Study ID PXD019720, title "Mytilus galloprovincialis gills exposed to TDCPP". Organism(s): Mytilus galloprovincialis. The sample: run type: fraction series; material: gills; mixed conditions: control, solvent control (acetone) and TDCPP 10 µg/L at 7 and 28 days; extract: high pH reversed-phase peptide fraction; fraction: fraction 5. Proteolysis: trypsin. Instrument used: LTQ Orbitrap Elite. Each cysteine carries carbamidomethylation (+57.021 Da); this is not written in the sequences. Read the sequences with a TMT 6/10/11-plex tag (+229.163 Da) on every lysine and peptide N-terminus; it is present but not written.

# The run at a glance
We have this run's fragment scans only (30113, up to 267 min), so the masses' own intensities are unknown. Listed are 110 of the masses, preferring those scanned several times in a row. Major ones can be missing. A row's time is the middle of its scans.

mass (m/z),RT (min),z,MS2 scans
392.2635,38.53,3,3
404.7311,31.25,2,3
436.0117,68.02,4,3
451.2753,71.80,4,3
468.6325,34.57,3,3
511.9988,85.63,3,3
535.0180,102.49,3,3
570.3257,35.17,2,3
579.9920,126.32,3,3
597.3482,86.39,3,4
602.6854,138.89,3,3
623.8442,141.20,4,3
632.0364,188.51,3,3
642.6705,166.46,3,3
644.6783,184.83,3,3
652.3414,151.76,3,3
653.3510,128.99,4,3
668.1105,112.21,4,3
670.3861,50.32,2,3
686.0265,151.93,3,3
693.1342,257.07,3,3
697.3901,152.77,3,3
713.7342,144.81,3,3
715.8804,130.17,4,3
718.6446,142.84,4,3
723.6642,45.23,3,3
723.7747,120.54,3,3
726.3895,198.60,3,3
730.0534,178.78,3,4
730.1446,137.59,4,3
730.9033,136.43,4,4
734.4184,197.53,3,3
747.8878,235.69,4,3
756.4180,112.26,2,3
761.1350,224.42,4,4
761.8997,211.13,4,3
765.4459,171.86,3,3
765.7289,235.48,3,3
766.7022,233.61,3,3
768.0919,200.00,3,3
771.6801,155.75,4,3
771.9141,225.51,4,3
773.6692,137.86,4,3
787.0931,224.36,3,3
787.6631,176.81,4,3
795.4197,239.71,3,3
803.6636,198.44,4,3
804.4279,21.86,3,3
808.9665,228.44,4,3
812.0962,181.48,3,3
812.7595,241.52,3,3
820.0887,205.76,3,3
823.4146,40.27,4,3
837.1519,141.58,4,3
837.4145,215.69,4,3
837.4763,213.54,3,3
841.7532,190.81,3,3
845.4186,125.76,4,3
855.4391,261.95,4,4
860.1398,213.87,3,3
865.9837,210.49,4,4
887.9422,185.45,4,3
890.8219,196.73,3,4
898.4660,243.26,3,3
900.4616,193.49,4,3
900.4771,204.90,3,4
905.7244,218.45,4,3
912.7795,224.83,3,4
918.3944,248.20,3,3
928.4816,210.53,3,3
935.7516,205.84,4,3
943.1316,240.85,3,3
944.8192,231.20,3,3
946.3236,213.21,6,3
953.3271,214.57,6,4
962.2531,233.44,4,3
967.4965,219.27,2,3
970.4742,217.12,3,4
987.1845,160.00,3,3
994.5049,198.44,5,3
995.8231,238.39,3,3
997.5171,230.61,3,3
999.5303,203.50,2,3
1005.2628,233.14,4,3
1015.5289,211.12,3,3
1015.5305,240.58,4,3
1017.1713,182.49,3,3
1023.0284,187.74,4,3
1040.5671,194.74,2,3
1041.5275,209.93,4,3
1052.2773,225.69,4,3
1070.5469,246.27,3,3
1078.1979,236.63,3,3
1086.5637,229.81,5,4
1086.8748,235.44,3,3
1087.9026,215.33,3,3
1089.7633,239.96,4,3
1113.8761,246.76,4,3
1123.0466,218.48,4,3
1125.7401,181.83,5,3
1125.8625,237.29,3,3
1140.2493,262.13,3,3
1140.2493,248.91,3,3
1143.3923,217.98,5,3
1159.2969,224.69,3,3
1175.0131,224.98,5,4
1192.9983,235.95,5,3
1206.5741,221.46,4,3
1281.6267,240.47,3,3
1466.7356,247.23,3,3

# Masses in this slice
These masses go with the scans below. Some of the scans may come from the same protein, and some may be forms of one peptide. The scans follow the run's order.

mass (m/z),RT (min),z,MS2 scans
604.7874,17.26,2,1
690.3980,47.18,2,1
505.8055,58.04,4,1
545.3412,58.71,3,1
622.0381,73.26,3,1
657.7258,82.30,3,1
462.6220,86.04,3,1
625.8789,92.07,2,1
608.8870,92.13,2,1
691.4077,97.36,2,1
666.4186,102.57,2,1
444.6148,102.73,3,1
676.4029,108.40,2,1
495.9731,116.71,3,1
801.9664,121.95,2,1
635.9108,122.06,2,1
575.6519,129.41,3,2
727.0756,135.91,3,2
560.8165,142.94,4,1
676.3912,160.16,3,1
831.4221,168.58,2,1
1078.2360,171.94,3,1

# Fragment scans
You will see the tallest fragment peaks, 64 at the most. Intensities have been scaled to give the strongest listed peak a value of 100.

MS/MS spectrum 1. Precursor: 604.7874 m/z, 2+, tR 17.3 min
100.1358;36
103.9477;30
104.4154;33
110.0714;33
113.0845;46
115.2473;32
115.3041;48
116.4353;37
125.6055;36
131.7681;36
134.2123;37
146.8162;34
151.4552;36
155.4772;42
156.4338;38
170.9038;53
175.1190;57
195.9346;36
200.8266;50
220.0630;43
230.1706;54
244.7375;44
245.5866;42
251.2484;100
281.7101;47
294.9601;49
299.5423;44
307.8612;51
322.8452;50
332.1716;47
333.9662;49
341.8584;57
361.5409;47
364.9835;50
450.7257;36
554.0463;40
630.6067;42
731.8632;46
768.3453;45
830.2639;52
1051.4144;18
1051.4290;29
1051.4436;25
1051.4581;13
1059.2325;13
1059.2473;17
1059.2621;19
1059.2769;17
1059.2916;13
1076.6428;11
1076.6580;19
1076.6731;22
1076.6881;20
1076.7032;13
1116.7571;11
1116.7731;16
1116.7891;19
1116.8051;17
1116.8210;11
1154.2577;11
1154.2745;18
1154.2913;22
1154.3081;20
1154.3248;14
Identified fragments: nothing assigned
Top hit: none found

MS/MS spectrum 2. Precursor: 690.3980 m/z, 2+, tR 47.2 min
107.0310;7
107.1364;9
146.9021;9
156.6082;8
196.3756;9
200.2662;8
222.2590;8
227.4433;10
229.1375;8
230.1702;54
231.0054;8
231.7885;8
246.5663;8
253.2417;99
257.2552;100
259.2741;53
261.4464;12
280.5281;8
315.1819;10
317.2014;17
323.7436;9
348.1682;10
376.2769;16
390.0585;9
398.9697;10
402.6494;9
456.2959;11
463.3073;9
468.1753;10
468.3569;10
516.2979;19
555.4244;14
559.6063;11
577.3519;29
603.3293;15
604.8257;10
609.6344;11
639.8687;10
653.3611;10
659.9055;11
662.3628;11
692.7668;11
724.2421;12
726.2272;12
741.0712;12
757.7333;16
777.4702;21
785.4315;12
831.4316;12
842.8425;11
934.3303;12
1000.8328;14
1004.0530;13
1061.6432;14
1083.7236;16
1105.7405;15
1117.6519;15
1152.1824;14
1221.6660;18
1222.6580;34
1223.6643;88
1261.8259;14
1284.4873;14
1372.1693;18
Identified fragments:
y1	376.2769
y2	463.3073
y3	577.3519
y5	777.4702
b1	317.2014
b3	516.2979
b4	603.3293
b6-H2O	785.4315
cleaved tag	230.1702
Top hit: SQASSINSK
Estimated confidence: 90%
Other possibilities: none in contention
Source protein: Aggrecan protein core (AM593_08384, A0A3L5TT23)

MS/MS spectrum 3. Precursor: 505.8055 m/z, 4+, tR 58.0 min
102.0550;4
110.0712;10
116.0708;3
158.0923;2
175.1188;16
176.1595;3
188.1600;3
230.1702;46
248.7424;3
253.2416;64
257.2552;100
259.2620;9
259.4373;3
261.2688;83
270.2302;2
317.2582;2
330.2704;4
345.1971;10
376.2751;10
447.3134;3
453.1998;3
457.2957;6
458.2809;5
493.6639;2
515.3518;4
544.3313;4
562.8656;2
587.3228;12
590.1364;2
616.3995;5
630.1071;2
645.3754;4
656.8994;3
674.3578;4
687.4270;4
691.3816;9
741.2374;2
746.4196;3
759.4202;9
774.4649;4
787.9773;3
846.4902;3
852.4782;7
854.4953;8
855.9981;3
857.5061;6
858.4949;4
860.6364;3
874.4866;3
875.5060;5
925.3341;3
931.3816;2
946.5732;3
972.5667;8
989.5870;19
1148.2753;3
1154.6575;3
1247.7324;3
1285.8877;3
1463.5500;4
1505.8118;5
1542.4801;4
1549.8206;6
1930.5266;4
Identified fragments:
y1	175.1188
y7	989.5870
b1	345.1971
b2	458.2809
b3	587.3228
b4	674.3578
y1-NH3	158.0923
y2-NH3	515.3518
y3-NH3	616.3995
y5-NH3	774.4649
y6-NH3	875.5060
y7-NH3	972.5667
E immonium	102.0550
cleaved tag	230.1702
Top hit: DLESKPTSATKR
Estimated confidence: 95%
Other possibilities: none in contention
Source protein: Microtubule-associated protein 1 (MGAL_10B001951, A0A8B6FCP0)

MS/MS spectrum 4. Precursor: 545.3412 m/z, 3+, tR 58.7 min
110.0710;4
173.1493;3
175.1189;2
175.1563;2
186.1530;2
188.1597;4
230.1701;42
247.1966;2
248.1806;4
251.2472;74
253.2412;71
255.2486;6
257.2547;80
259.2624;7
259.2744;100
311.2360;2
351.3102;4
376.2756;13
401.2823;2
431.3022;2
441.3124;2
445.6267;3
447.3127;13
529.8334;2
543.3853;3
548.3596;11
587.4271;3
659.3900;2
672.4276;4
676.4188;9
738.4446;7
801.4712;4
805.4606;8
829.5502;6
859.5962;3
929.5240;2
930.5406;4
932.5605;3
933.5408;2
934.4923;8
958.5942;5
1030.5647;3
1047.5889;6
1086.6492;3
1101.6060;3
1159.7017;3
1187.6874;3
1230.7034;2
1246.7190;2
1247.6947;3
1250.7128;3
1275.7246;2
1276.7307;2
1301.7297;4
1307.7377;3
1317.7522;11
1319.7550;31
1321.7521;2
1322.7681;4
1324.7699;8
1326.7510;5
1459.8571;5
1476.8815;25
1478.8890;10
Identified fragments:
y1	376.2756
y2	447.3127
y3	548.3596
y4	676.4188
y5	805.4606
y7	1047.5889
b1	587.4271
b3	829.5502
b4	958.5942
b5	1086.6492
y4-NH3	659.3900
y7-NH3	1030.5647
cleaved tag	230.1701
Top hit: KLEEQTAK
Estimated confidence: 90%
Other possibilities: none in contention
Source protein: Eukaryotic translation initiation factor 3 subunit A (MGAL_10B047468, A0A8B6EYI6)

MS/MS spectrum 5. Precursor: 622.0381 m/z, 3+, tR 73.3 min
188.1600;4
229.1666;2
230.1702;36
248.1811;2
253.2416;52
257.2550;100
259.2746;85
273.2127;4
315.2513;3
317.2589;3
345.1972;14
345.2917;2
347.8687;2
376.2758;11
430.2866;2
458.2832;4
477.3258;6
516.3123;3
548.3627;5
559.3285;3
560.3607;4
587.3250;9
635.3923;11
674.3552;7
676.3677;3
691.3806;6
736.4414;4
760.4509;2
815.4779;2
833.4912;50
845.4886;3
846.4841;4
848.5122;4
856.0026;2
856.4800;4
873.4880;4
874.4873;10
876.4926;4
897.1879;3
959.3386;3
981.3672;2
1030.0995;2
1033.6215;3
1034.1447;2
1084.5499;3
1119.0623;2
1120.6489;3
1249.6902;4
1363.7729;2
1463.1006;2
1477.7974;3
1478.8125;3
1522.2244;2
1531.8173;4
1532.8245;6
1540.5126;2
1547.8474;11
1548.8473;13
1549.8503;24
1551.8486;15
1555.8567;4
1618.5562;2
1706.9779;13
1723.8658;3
Relative to scan 3, this peptide measures about 156.10 Da lighter. Recurring here: scan 3's b1, b2, b3 and b4. Shifted by that mass: scan 3's y7 to 833.4912 (y6 here).
Identified fragments:
y1	376.2758
y2	477.3258
y3	548.3627
y4	635.3923
y5	736.4414
y6	833.4912
y10²⁺	760.4509
b1	345.1972
b2	458.2832
b3	587.3250
b4	674.3552
b5²⁺	516.3123
y6-H2O	815.4779
a2	430.2866
a3	559.3285
cleaved tag	230.1702
Top hit: DLESKPTSATK
Estimated confidence: 99%
Other possibilities: none in contention
Source protein: Microtubule-associated protein 1 (MGAL_10B001951, A0A8B6FCP0)

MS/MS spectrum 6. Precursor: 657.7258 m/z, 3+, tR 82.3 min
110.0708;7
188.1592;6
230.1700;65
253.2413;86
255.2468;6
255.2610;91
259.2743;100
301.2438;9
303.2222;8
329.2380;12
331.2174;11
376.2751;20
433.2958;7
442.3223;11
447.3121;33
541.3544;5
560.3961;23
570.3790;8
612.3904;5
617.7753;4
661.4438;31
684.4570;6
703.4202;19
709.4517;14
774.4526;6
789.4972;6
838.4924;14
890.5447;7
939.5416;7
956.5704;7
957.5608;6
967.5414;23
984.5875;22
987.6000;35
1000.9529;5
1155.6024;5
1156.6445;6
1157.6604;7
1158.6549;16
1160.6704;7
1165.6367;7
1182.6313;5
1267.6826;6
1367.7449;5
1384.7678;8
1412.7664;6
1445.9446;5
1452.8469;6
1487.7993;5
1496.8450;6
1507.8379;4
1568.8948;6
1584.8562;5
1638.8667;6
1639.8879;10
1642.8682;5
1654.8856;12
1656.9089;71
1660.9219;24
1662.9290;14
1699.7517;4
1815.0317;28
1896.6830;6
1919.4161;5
Identified fragments:
y1	376.2751
y2	447.3121
y3	560.3961
y4	661.4438
y5	789.4972
y6	890.5447
y7	987.6000
b1	329.2380
b2	442.3223
b3	570.3790
y10-NH3	1384.7678
b4-NH3	709.4517
b5-NH3	838.4924
b6-NH3	967.5414
b8-NH3	1165.6367
b11-NH3	1507.8379
a1	301.2438
cleaved tag	230.1700
Top hit: VIQREEPTQTLAK
Estimated confidence: 99%
Other possibilities: none in contention
Source protein: PID domain-containing protein (MGAL_10B082430, A0A8B6CF89)

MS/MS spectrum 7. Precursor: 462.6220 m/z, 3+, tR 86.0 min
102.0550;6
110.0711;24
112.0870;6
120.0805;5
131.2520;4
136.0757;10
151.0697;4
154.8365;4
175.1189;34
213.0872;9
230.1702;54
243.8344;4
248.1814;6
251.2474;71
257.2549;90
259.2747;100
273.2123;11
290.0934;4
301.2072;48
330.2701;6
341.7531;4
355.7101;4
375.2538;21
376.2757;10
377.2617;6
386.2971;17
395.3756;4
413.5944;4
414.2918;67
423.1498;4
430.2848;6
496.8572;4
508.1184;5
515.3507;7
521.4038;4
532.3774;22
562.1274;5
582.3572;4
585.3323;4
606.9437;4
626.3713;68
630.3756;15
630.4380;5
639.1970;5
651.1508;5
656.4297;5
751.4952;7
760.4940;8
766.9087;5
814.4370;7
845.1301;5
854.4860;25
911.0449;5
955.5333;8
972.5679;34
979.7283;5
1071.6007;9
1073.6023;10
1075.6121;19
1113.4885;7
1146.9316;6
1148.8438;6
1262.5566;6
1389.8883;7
Identified fragments:
y1	175.1189
y2	532.3774
y4	760.4940
y6	972.5679
b1	301.2072
b2	414.2918
b4	626.3713
b6	854.4860
y2-NH3	515.3507
y3-NH3	630.3756
y6-NH3	955.5333
a1	273.2123
a2	386.2971
R-NH3 immonium	112.0870
cleaved tag	230.1702
Top hit: AIPDIDKR
Estimated confidence: 98%
Other possibilities: none in contention
Source protein: CCR4-NOT transcription complex subunit 1 (A0A140D2R8)

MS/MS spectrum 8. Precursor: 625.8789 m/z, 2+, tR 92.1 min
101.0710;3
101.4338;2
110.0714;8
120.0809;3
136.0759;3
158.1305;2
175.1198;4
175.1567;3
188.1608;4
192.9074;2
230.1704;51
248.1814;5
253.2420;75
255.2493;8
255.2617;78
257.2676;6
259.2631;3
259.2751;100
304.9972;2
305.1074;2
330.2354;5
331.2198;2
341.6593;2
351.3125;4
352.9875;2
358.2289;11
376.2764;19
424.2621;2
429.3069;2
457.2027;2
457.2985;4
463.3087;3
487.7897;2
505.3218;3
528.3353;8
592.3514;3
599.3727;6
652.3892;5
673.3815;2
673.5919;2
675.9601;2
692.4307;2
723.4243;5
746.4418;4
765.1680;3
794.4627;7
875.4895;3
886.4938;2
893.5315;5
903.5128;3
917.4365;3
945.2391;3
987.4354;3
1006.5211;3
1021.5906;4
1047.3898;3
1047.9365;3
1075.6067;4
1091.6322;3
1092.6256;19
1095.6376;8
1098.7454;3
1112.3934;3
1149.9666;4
Identified fragments:
y1	376.2764
y2	505.3218
y3	652.3892
y4	723.4243
y5	794.4627
y6	893.5315
b1	358.2289
b2	457.2985
b3	528.3353
b4	599.3727
b5	746.4418
b6	875.4895
a1	330.2354
a2	429.3069
Q immonium	101.0710
F immonium	120.0809
cleaved tag	230.1704
Top hit: QVAAFEK
Estimated confidence: 99%
Other possibilities: none in contention
Source protein: Smoothelin (MGAL_10B010372, A0A8B6CU42)

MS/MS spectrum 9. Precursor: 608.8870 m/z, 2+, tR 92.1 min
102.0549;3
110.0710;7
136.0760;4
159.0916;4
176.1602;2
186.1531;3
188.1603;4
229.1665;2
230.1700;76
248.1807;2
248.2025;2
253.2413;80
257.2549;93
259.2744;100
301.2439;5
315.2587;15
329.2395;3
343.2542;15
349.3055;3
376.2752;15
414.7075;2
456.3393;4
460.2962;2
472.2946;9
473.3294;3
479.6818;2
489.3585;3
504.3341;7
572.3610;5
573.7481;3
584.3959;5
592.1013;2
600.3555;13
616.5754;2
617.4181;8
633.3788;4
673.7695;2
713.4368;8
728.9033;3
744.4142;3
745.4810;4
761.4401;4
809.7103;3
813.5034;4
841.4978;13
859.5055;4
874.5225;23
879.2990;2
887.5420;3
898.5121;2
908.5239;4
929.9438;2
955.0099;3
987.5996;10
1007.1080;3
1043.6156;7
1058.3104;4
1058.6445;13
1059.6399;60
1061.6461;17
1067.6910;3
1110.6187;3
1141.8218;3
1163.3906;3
Identified fragments:
y1	376.2752
y3	504.3341
y4	617.4181
y5	745.4810
y6	874.5225
b1	343.2542
b2	472.2946
b3	600.3555
b4	713.4368
b6	841.4978
a1	315.2587
a3	572.3610
a6	813.5034
E immonium	102.0549
cleaved tag	230.1700
Top hit: LEQLGAK
Estimated confidence: 55%
Other possibilities: something unlisted, probability 45%
Source protein: Methionine synthase reductase (MGAL_10B089678, A0A8B6BMC4), if the peptide is right

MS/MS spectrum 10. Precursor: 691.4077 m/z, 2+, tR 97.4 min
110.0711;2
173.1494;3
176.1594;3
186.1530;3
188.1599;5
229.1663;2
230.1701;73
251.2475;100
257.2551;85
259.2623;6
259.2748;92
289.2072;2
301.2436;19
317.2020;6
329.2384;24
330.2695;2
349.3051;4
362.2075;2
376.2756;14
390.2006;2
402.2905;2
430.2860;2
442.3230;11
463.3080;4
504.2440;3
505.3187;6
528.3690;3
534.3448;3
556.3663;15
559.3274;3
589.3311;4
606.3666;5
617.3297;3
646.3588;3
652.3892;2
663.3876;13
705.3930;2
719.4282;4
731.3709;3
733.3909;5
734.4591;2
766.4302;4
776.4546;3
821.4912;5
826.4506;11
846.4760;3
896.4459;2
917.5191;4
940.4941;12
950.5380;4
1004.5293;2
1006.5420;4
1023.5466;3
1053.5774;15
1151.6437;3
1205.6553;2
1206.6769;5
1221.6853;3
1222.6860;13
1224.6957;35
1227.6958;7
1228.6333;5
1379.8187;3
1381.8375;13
Identified fragments:
y1	376.2756
y2	505.3187
y3	606.3666
y4	663.3876
y5	826.4506
y6	940.4941
y7	1053.5774
b1	329.2384
b2	442.3230
b3	556.3663
b4	719.4282
b5	776.4546
b7	1006.5420
y4-NH3	646.3588
a1	301.2436
a3	528.3690
cleaved tag	230.1701
Top hit: VLNYGTEK
Estimated confidence: 99%
Other possibilities: none in contention
Source protein: Microtubule-associated protein 1 (MGAL_10B001951, A0A8B6FCP0)

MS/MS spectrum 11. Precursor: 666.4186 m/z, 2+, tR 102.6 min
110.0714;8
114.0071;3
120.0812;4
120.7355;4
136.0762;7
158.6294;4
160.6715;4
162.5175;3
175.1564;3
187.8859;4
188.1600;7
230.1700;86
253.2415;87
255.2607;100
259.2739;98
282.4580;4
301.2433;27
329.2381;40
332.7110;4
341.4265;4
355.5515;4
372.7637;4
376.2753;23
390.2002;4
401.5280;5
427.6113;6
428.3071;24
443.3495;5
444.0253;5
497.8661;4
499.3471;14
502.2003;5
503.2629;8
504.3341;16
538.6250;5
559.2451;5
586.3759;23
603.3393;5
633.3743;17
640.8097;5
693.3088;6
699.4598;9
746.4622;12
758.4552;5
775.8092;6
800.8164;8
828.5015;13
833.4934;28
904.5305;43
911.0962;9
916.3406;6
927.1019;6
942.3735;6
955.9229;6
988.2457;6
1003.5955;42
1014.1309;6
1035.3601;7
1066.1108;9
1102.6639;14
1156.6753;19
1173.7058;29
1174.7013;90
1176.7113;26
Identified fragments:
y1	376.2753
y2	504.3341
y3	633.3743
y4	746.4622
y5	833.4934
y6	904.5305
y7	1003.5955
b1	329.2381
b2	428.3071
b3	499.3471
b4	586.3759
b5	699.4598
b6	828.5015
a1	301.2433
cleaved tag	230.1700
Top hit: VVASLEQK
Estimated confidence: 99%
Other possibilities: none in contention
Source protein: 14-3-3 protein gamma/eta (MGAL_10B084759, A0A8B6CDR3)

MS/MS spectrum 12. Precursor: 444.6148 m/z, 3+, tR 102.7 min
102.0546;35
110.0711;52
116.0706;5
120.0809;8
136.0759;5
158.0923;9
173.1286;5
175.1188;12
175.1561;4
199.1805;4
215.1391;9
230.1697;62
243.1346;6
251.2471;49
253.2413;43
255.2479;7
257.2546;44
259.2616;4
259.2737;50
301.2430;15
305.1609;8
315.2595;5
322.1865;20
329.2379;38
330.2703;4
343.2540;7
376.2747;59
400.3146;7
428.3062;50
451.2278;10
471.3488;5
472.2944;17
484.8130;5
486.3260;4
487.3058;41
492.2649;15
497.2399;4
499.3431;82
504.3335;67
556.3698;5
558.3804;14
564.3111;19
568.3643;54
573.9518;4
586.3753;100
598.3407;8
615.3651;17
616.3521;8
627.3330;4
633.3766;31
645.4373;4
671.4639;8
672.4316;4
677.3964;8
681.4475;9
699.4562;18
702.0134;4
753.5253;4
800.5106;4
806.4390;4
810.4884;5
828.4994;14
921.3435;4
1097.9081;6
Same neutral mass as scan 11, in a different charge state and at about the same time. The peaks in common include that scan's b2, b3, b4, b5, b6, y1, y2 and y3.
Identified fragments:
y1	376.2747
y2	504.3335
y3	633.3766
b1	329.2379
b2	428.3062
b3	499.3431
b4	586.3753
b5	699.4562
b6	828.4994
y2-H2O	486.3260
y2-NH3	487.3058
y3-H2O	615.3651
y3-NH3	616.3521
b4-H2O	568.3643
b5-H2O	681.4475
b6-H2O	810.4884
a1	301.2430
a2	400.3146
a3	471.3488
a4	558.3804
a5	671.4639
a6	800.5106
int. LE-CO	215.1391
int. LE	243.1346
E immonium	102.0546
cleaved tag	230.1697
Top hit: VVASLEQK
Estimated confidence: 99%
Other possibilities: none in contention
Source protein: 14-3-3 protein gamma/eta (MGAL_10B084759, A0A8B6CDR3)

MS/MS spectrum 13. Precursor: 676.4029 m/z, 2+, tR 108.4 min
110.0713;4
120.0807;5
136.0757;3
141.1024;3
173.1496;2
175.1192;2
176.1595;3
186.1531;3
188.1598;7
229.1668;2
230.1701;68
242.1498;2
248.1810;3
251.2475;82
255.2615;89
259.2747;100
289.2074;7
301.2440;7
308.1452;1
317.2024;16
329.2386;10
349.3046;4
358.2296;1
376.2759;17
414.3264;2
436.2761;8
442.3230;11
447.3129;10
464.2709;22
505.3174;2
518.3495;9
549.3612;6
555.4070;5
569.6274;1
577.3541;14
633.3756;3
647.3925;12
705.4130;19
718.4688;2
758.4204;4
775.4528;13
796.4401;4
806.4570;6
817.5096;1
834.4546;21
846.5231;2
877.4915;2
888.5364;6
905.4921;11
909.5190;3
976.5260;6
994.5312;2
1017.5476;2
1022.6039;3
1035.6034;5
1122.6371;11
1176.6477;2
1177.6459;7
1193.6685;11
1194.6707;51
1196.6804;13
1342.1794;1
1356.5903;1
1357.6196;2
Identified fragments:
y1	376.2759
y2	447.3129
y3	518.3495
y4	647.3925
y5	775.4528
y6	888.5364
y7	1035.6034
b1	317.2024
b2	464.2709
b3	577.3541
b4	705.4130
b5	834.4546
b6	905.4921
b7	976.5260
y5-NH3	758.4204
a1	289.2074
a2	436.2761
a3	549.3612
a5	806.4570
F immonium	120.0807
cleaved tag	230.1701
Top hit: SFLQEAAK
Estimated confidence: 99%
Other possibilities: none in contention
Source protein: ADP-ribose pyrophosphatase (MGAL_10B033370, A0A8B6BNP6)

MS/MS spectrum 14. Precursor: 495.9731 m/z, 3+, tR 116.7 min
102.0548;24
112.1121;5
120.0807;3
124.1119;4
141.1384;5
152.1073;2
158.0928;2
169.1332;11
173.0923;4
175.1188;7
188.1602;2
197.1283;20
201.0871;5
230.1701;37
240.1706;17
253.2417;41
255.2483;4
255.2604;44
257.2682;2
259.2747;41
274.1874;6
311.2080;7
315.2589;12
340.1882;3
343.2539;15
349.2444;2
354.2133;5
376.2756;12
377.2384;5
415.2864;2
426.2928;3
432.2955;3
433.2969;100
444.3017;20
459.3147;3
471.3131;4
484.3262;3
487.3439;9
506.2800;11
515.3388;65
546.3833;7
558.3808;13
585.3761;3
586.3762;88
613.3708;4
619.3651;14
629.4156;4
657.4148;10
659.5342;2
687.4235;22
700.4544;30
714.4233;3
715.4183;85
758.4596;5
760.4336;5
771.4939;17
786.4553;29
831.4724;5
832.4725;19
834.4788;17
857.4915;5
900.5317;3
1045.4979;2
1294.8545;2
Identified fragments:
y1	376.2756
y2	433.2969
y3	546.3833
y4	629.4156
y5	700.4544
y6	771.4939
y7	900.5317
b1	343.2539
b2	444.3017
b3	515.3388
b4	586.3762
b5	715.4183
b6	786.4553
b7	857.4915
y2-H2O	415.2864
b2-H2O	426.2928
a1	315.2589
a3	487.3439
a4	558.3808
a5	687.4235
a6	758.4596
int. T[Dehydrated]I-CO	169.1332
int. TA	173.0923
int. T[Dehydrated]I	197.1283
int. AE	201.0871
E immonium	102.0548
cleaved tag	230.1701
Top hit: ITAAEAAT[Dehydrated]IGK
Estimated confidence: 90%
Other possibilities: none in contention
Source protein: Profilin (MGAL_10B041021, A0A8B6FT25)

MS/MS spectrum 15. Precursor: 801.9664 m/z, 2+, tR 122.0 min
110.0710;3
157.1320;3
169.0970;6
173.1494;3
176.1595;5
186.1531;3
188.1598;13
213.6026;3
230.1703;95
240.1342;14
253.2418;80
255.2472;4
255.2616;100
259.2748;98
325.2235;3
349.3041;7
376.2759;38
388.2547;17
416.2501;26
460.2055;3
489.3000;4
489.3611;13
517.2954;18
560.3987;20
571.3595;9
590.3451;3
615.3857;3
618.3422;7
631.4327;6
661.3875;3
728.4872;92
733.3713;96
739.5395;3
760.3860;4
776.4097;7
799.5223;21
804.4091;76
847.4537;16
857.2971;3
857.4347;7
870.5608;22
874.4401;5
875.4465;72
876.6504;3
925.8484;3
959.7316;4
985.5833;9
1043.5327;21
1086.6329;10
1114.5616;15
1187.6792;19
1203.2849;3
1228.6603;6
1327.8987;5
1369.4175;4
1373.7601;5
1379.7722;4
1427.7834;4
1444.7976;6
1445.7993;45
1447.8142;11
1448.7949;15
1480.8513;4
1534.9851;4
Identified fragments:
y1	376.2759
y2	489.3611
y3	560.3987
y4	631.4327
y5	728.4872
y6	799.5223
y7	870.5608
y8	985.5833
y9	1086.6329
y10	1187.6792
b1	416.2501
b2	517.2954
b3	618.3422
b4	733.3713
b5	804.4091
b6	875.4465
b8	1043.5327
b9	1114.5616
b6-H2O	857.4347
a1	388.2547
a2	489.3000
a3	590.3451
a5	776.4097
a6	847.4537
int. AP	169.0970
int. AAP	240.1342
cleaved tag	230.1703
Top hit: WTTDAAPAAIK
Estimated confidence: 99%
Other possibilities: none in contention
Source protein: Profilin (MGAL_10B041021, A0A8B6FT25)

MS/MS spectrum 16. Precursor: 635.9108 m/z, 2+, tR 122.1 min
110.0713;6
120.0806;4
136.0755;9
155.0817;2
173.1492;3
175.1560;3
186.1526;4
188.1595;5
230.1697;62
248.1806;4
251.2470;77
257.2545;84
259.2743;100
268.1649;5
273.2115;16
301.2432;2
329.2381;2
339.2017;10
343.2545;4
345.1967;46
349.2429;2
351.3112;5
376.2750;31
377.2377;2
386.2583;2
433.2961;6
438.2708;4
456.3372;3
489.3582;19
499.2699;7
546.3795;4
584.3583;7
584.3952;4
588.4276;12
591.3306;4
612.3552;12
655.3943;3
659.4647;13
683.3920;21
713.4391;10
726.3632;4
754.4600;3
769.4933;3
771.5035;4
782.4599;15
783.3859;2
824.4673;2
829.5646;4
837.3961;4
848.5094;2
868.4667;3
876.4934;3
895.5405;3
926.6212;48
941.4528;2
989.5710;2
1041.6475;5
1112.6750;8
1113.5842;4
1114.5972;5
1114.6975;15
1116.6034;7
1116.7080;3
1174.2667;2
Identified fragments:
y1	376.2750
y2	489.3582
y3	588.4276
y4	659.4647
y6	829.5646
y7	926.6212
b1	345.1967
b3	499.2699
b4	612.3552
b5	683.3920
b6	782.4599
b7	895.5405
a4	584.3583
a5	655.3943
a6	754.4600
int. PGL	268.1649
int. PGLA	339.2017
int. PGLAV	438.2708
cleaved tag	230.1697
Top hit: DPGLAVLK
Estimated confidence: 99%
Other possibilities: none in contention
Source protein: Translation initiation factor 4G (MGAL_10B057289, A0A8B6CJK6)

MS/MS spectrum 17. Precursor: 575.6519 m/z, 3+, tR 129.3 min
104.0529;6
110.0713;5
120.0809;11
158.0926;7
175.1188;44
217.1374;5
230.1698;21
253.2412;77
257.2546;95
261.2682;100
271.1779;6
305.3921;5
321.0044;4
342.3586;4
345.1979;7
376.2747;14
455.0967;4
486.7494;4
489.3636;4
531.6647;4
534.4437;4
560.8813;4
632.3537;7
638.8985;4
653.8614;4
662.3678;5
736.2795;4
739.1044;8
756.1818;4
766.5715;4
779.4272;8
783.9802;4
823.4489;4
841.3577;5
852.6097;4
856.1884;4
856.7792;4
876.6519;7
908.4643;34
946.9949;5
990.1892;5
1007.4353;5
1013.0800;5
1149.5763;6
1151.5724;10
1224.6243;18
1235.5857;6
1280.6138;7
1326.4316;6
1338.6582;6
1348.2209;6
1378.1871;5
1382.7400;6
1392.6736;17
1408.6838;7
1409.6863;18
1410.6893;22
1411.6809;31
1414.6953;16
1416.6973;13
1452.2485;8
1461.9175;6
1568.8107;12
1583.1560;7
Identified fragments:
y1	175.1188
y5	632.3537
y6	779.4272
y7	908.4643
b1	345.1979
b7²⁺	653.8614
y1-NH3	158.0926
y2-NH3	271.1779
M immonium	104.0529
F immonium	120.0809
cleaved tag	230.1698
Top hit: DKDEFVNMLR
Estimated confidence: 99%
Other possibilities: none in contention
Source protein: Eukaryotic translation initiation factor 3 subunit A (MGAL_10B047468, A0A8B6EYI6)

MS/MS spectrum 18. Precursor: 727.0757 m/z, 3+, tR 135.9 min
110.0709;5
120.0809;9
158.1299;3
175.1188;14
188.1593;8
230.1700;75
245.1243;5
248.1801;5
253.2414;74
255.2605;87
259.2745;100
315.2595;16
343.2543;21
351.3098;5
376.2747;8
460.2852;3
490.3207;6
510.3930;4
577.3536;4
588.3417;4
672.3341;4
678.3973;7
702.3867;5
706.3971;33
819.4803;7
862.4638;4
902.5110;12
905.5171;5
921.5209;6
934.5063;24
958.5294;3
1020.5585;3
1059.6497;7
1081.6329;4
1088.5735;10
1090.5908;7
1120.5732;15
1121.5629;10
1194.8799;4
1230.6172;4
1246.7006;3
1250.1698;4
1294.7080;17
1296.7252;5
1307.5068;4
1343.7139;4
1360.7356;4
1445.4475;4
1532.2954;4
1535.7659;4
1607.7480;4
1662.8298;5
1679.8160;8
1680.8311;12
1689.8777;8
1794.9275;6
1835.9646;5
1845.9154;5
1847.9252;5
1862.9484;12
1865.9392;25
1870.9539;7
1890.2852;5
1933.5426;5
Identified fragments:
y1	175.1188
y4	460.2852
y5	588.3417
y6	702.3867
y7	1059.6497
y10	1360.7356
y13	1689.8777
b1	343.2543
b2	490.3207
b3	577.3536
b4	706.3971
b5	819.4803
b6	934.5063
b8	1120.5732
y2-NH3	245.1243
y10-NH3	1343.7139
a1	315.2595
a4	678.3973
F immonium	120.0809
cleaved tag	230.1700
Top hit: IFSEIDADKNQVVSR
Estimated confidence: 99%
Other possibilities: none in contention
Source protein: Sulfhydryl light chain (MGAL_10B035165, A0A8B6BHU6)

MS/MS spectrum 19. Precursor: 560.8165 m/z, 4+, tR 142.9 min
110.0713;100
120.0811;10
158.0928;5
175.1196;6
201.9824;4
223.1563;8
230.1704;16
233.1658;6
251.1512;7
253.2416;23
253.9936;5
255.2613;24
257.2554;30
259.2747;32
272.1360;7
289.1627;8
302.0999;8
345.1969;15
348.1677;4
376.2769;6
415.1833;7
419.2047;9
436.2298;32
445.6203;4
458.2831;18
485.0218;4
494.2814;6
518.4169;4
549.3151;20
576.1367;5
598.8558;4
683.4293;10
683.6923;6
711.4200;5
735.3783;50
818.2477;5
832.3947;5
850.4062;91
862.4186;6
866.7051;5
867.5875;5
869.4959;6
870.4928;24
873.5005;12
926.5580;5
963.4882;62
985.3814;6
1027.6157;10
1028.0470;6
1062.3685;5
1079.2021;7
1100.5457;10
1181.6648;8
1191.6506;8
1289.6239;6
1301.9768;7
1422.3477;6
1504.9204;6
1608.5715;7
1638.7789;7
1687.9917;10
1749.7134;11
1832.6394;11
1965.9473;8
Identified fragments:
y1	175.1196
y3	289.1627
y4	436.2298
y5	549.3151
y7	735.3783
y8	850.4062
y9	963.4882
y10	1100.5457
b1	345.1969
b2	458.2831
b5	1027.6157
y1-NH3	158.0928
y3-NH3	272.1360
y4-NH3	419.2047
y8-H2O	832.3947
int. IH-CO	223.1563
int. IH	251.1512
int. DGE	302.0999
int. LDGE	415.1833
int. LPKD	683.4293
H immonium	110.0713
F immonium	120.0811
cleaved tag	230.1704
Top hit: DLPKDIHLDGELFGGR
Estimated confidence: 99%
Other possibilities: none in contention
Source protein: Solute carrier family 66 member 2 (MGAL_10B059205, A0A8B6E042)

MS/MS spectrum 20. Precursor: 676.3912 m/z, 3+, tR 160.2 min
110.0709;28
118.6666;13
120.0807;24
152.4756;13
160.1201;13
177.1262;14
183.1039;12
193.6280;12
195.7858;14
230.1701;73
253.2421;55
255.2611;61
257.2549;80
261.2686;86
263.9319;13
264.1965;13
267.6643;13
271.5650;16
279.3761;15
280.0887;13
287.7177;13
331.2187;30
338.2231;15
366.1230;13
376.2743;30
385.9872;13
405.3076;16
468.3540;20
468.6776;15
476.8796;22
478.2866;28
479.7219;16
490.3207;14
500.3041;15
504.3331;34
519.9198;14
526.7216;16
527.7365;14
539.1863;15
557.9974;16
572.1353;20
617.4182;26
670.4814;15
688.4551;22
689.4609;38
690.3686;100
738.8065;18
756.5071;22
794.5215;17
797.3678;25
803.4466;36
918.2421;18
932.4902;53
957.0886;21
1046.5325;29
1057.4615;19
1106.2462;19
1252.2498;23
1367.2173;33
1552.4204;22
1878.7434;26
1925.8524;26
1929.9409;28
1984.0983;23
Identified fragments:
y1	376.2743
y2	504.3331
y3	617.4182
y4	688.4551
b1	331.2187
b2	478.2866
b4	690.3686
b5	803.4466
b6	932.4902
b7	1046.5325
F immonium	120.0807
cleaved tag	230.1701
Top hit: TFPDLENPPVAIQK
Estimated confidence: 99%
Other possibilities: none in contention
Source protein: arginine--tRNA ligase (MGAL_10B089618, A0A8B6FFP7)

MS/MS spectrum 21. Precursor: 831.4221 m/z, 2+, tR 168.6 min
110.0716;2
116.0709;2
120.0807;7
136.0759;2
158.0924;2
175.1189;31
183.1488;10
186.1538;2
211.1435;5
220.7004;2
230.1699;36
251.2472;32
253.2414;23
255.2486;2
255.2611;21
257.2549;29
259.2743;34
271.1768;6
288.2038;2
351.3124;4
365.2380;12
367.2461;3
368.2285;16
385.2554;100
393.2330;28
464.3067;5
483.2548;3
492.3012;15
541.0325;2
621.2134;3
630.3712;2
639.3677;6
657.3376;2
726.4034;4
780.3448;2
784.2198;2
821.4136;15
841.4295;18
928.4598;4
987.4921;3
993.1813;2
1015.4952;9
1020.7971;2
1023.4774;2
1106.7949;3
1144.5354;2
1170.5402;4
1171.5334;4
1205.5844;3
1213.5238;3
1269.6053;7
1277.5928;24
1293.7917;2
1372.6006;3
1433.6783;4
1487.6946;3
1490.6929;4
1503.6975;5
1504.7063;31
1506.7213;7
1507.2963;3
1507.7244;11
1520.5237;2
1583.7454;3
Identified fragments:
y1	175.1189
y2	288.2038
y3	385.2554
y7	821.4136
y9	1023.4774
y10	1170.5402
y11	1269.6053
b1	393.2330
b2	492.3012
b3	639.3677
b4	726.4034
b5	841.4295
b6	928.4598
b7	1015.4952
b9	1277.5928
y1-NH3	158.0924
y2-NH3	271.1768
y3-H2O	367.2461
y3-NH3	368.2285
y4-NH3	483.2548
a1	365.2380
a2	464.3067
a7	987.4921
int. PL-CO	183.1488
int. PL	211.1435
F immonium	120.0807
Y immonium	136.0759
cleaved tag	230.1699
y10 13C	1171.5334
Top hit: YVFSDSSFDPLR
Estimated confidence: 99%
Other possibilities: none in contention
Source protein: Uncharacterized protein (MGAL_10B066069, A0A8B6GT18)

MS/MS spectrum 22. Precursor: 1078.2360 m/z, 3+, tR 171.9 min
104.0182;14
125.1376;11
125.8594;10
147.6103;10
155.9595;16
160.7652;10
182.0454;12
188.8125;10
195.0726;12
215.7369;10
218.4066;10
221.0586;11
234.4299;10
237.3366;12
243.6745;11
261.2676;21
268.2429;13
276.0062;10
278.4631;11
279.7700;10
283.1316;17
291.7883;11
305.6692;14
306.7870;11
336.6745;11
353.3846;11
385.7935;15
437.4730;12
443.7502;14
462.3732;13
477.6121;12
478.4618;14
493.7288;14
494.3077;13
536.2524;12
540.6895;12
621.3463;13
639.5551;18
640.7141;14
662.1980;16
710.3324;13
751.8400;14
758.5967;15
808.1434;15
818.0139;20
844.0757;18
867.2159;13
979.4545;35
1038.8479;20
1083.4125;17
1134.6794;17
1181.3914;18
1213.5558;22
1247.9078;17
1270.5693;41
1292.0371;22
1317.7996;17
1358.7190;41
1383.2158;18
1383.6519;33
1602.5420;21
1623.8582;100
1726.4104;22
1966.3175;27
Identified fragments:
y10	1358.7190
y13	1623.8582
b3	621.3463
b6	979.4545
b8	1213.5558
b9	1270.5693
b10	1383.6519
Top hit: YVENEDYAGIIIPPAPPKPDFDASR
Estimated confidence: 90%
Other possibilities: none in contention
Source protein: Sorting nexin (MGAL_10B049361, A0A8B6E5I6)

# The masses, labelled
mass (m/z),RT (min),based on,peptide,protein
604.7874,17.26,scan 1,unassigned,-
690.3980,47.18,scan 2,SQASSINSK,Aggrecan protein core (A0A3L5TT23)
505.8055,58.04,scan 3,DLESKPTSATKR,Microtubule-associated protein 1 (A0A8B6FCP0)
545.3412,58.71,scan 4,KLEEQTAK,Eukaryotic translation initiation factor 3 subunit A (A0A8B6EYI6)
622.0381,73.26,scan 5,DLESKPTSATK,Microtubule-associated protein 1 (A0A8B6FCP0)
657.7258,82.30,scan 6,VIQREEPTQTLAK,PID domain-containing protein (A0A8B6CF89)
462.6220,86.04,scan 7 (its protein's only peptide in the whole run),AIPDIDKR,CCR4-NOT transcription complex subunit 1 (A0A140D2R8) (rests on one peptide)
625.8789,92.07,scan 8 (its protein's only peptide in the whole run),QVAAFEK,Smoothelin (A0A8B6CU42) (rests on one peptide)
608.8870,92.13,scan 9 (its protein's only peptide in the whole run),LEQLGAK (uncertain),"Methionine synthase reductase (A0A8B6BMC4), if the peptide is right (rests on one peptide)"
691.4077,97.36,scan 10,VLNYGTEK,Microtubule-associated protein 1 (A0A8B6FCP0)
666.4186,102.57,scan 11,VVASLEQK,14-3-3 protein gamma/eta (A0A8B6CDR3)
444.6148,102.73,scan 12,VVASLEQK,14-3-3 protein gamma/eta (A0A8B6CDR3)
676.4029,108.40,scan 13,SFLQEAAK,ADP-ribose pyrophosphatase (A0A8B6BNP6)
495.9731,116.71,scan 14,ITAAEAAT[Dehydrated]IGK,Profilin (A0A8B6FT25)
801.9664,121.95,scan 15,WTTDAAPAAIK,Profilin (A0A8B6FT25)
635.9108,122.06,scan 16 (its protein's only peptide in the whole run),DPGLAVLK,Translation initiation factor 4G (A0A8B6CJK6) (rests on one peptide)
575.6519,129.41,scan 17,DKDEFVNMLR,Eukaryotic translation initiation factor 3 subunit A (A0A8B6EYI6)
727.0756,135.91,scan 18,IFSEIDADKNQVVSR,Sulfhydryl light chain (A0A8B6BHU6)
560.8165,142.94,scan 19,DLPKDIHLDGELFGGR,Solute carrier family 66 member 2 (A0A8B6E042)
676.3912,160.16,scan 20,TFPDLENPPVAIQK,arginine--tRNA ligase (A0A8B6FFP7)
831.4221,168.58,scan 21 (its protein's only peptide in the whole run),YVFSDSSFDPLR,Uncharacterized protein (A0A8B6GT18) (rests on one peptide)
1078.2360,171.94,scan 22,YVENEDYAGIIIPPAPPKPDFDASR,Sorting nexin (A0A8B6E5I6)

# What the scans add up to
- Scans 3, 5 and 10: 3 peptides of Microtubule-associated protein 1 (MGAL_10B001951, A0A8B6FCP0). These scans cover residues 84-91 and 487-498 of its 1529 residues.
- Scans 4 and 17: 2 peptides of Eukaryotic translation initiation factor 3 subunit A (MGAL_10B047468, A0A8B6EYI6). These scans cover residues 752-761 and 846-853 of its 921 residues.
- Scans 14 and 15: 2 peptides of Profilin (MGAL_10B041021, A0A8B6FT25). These scans cover residues 36-57 of its 139 residues.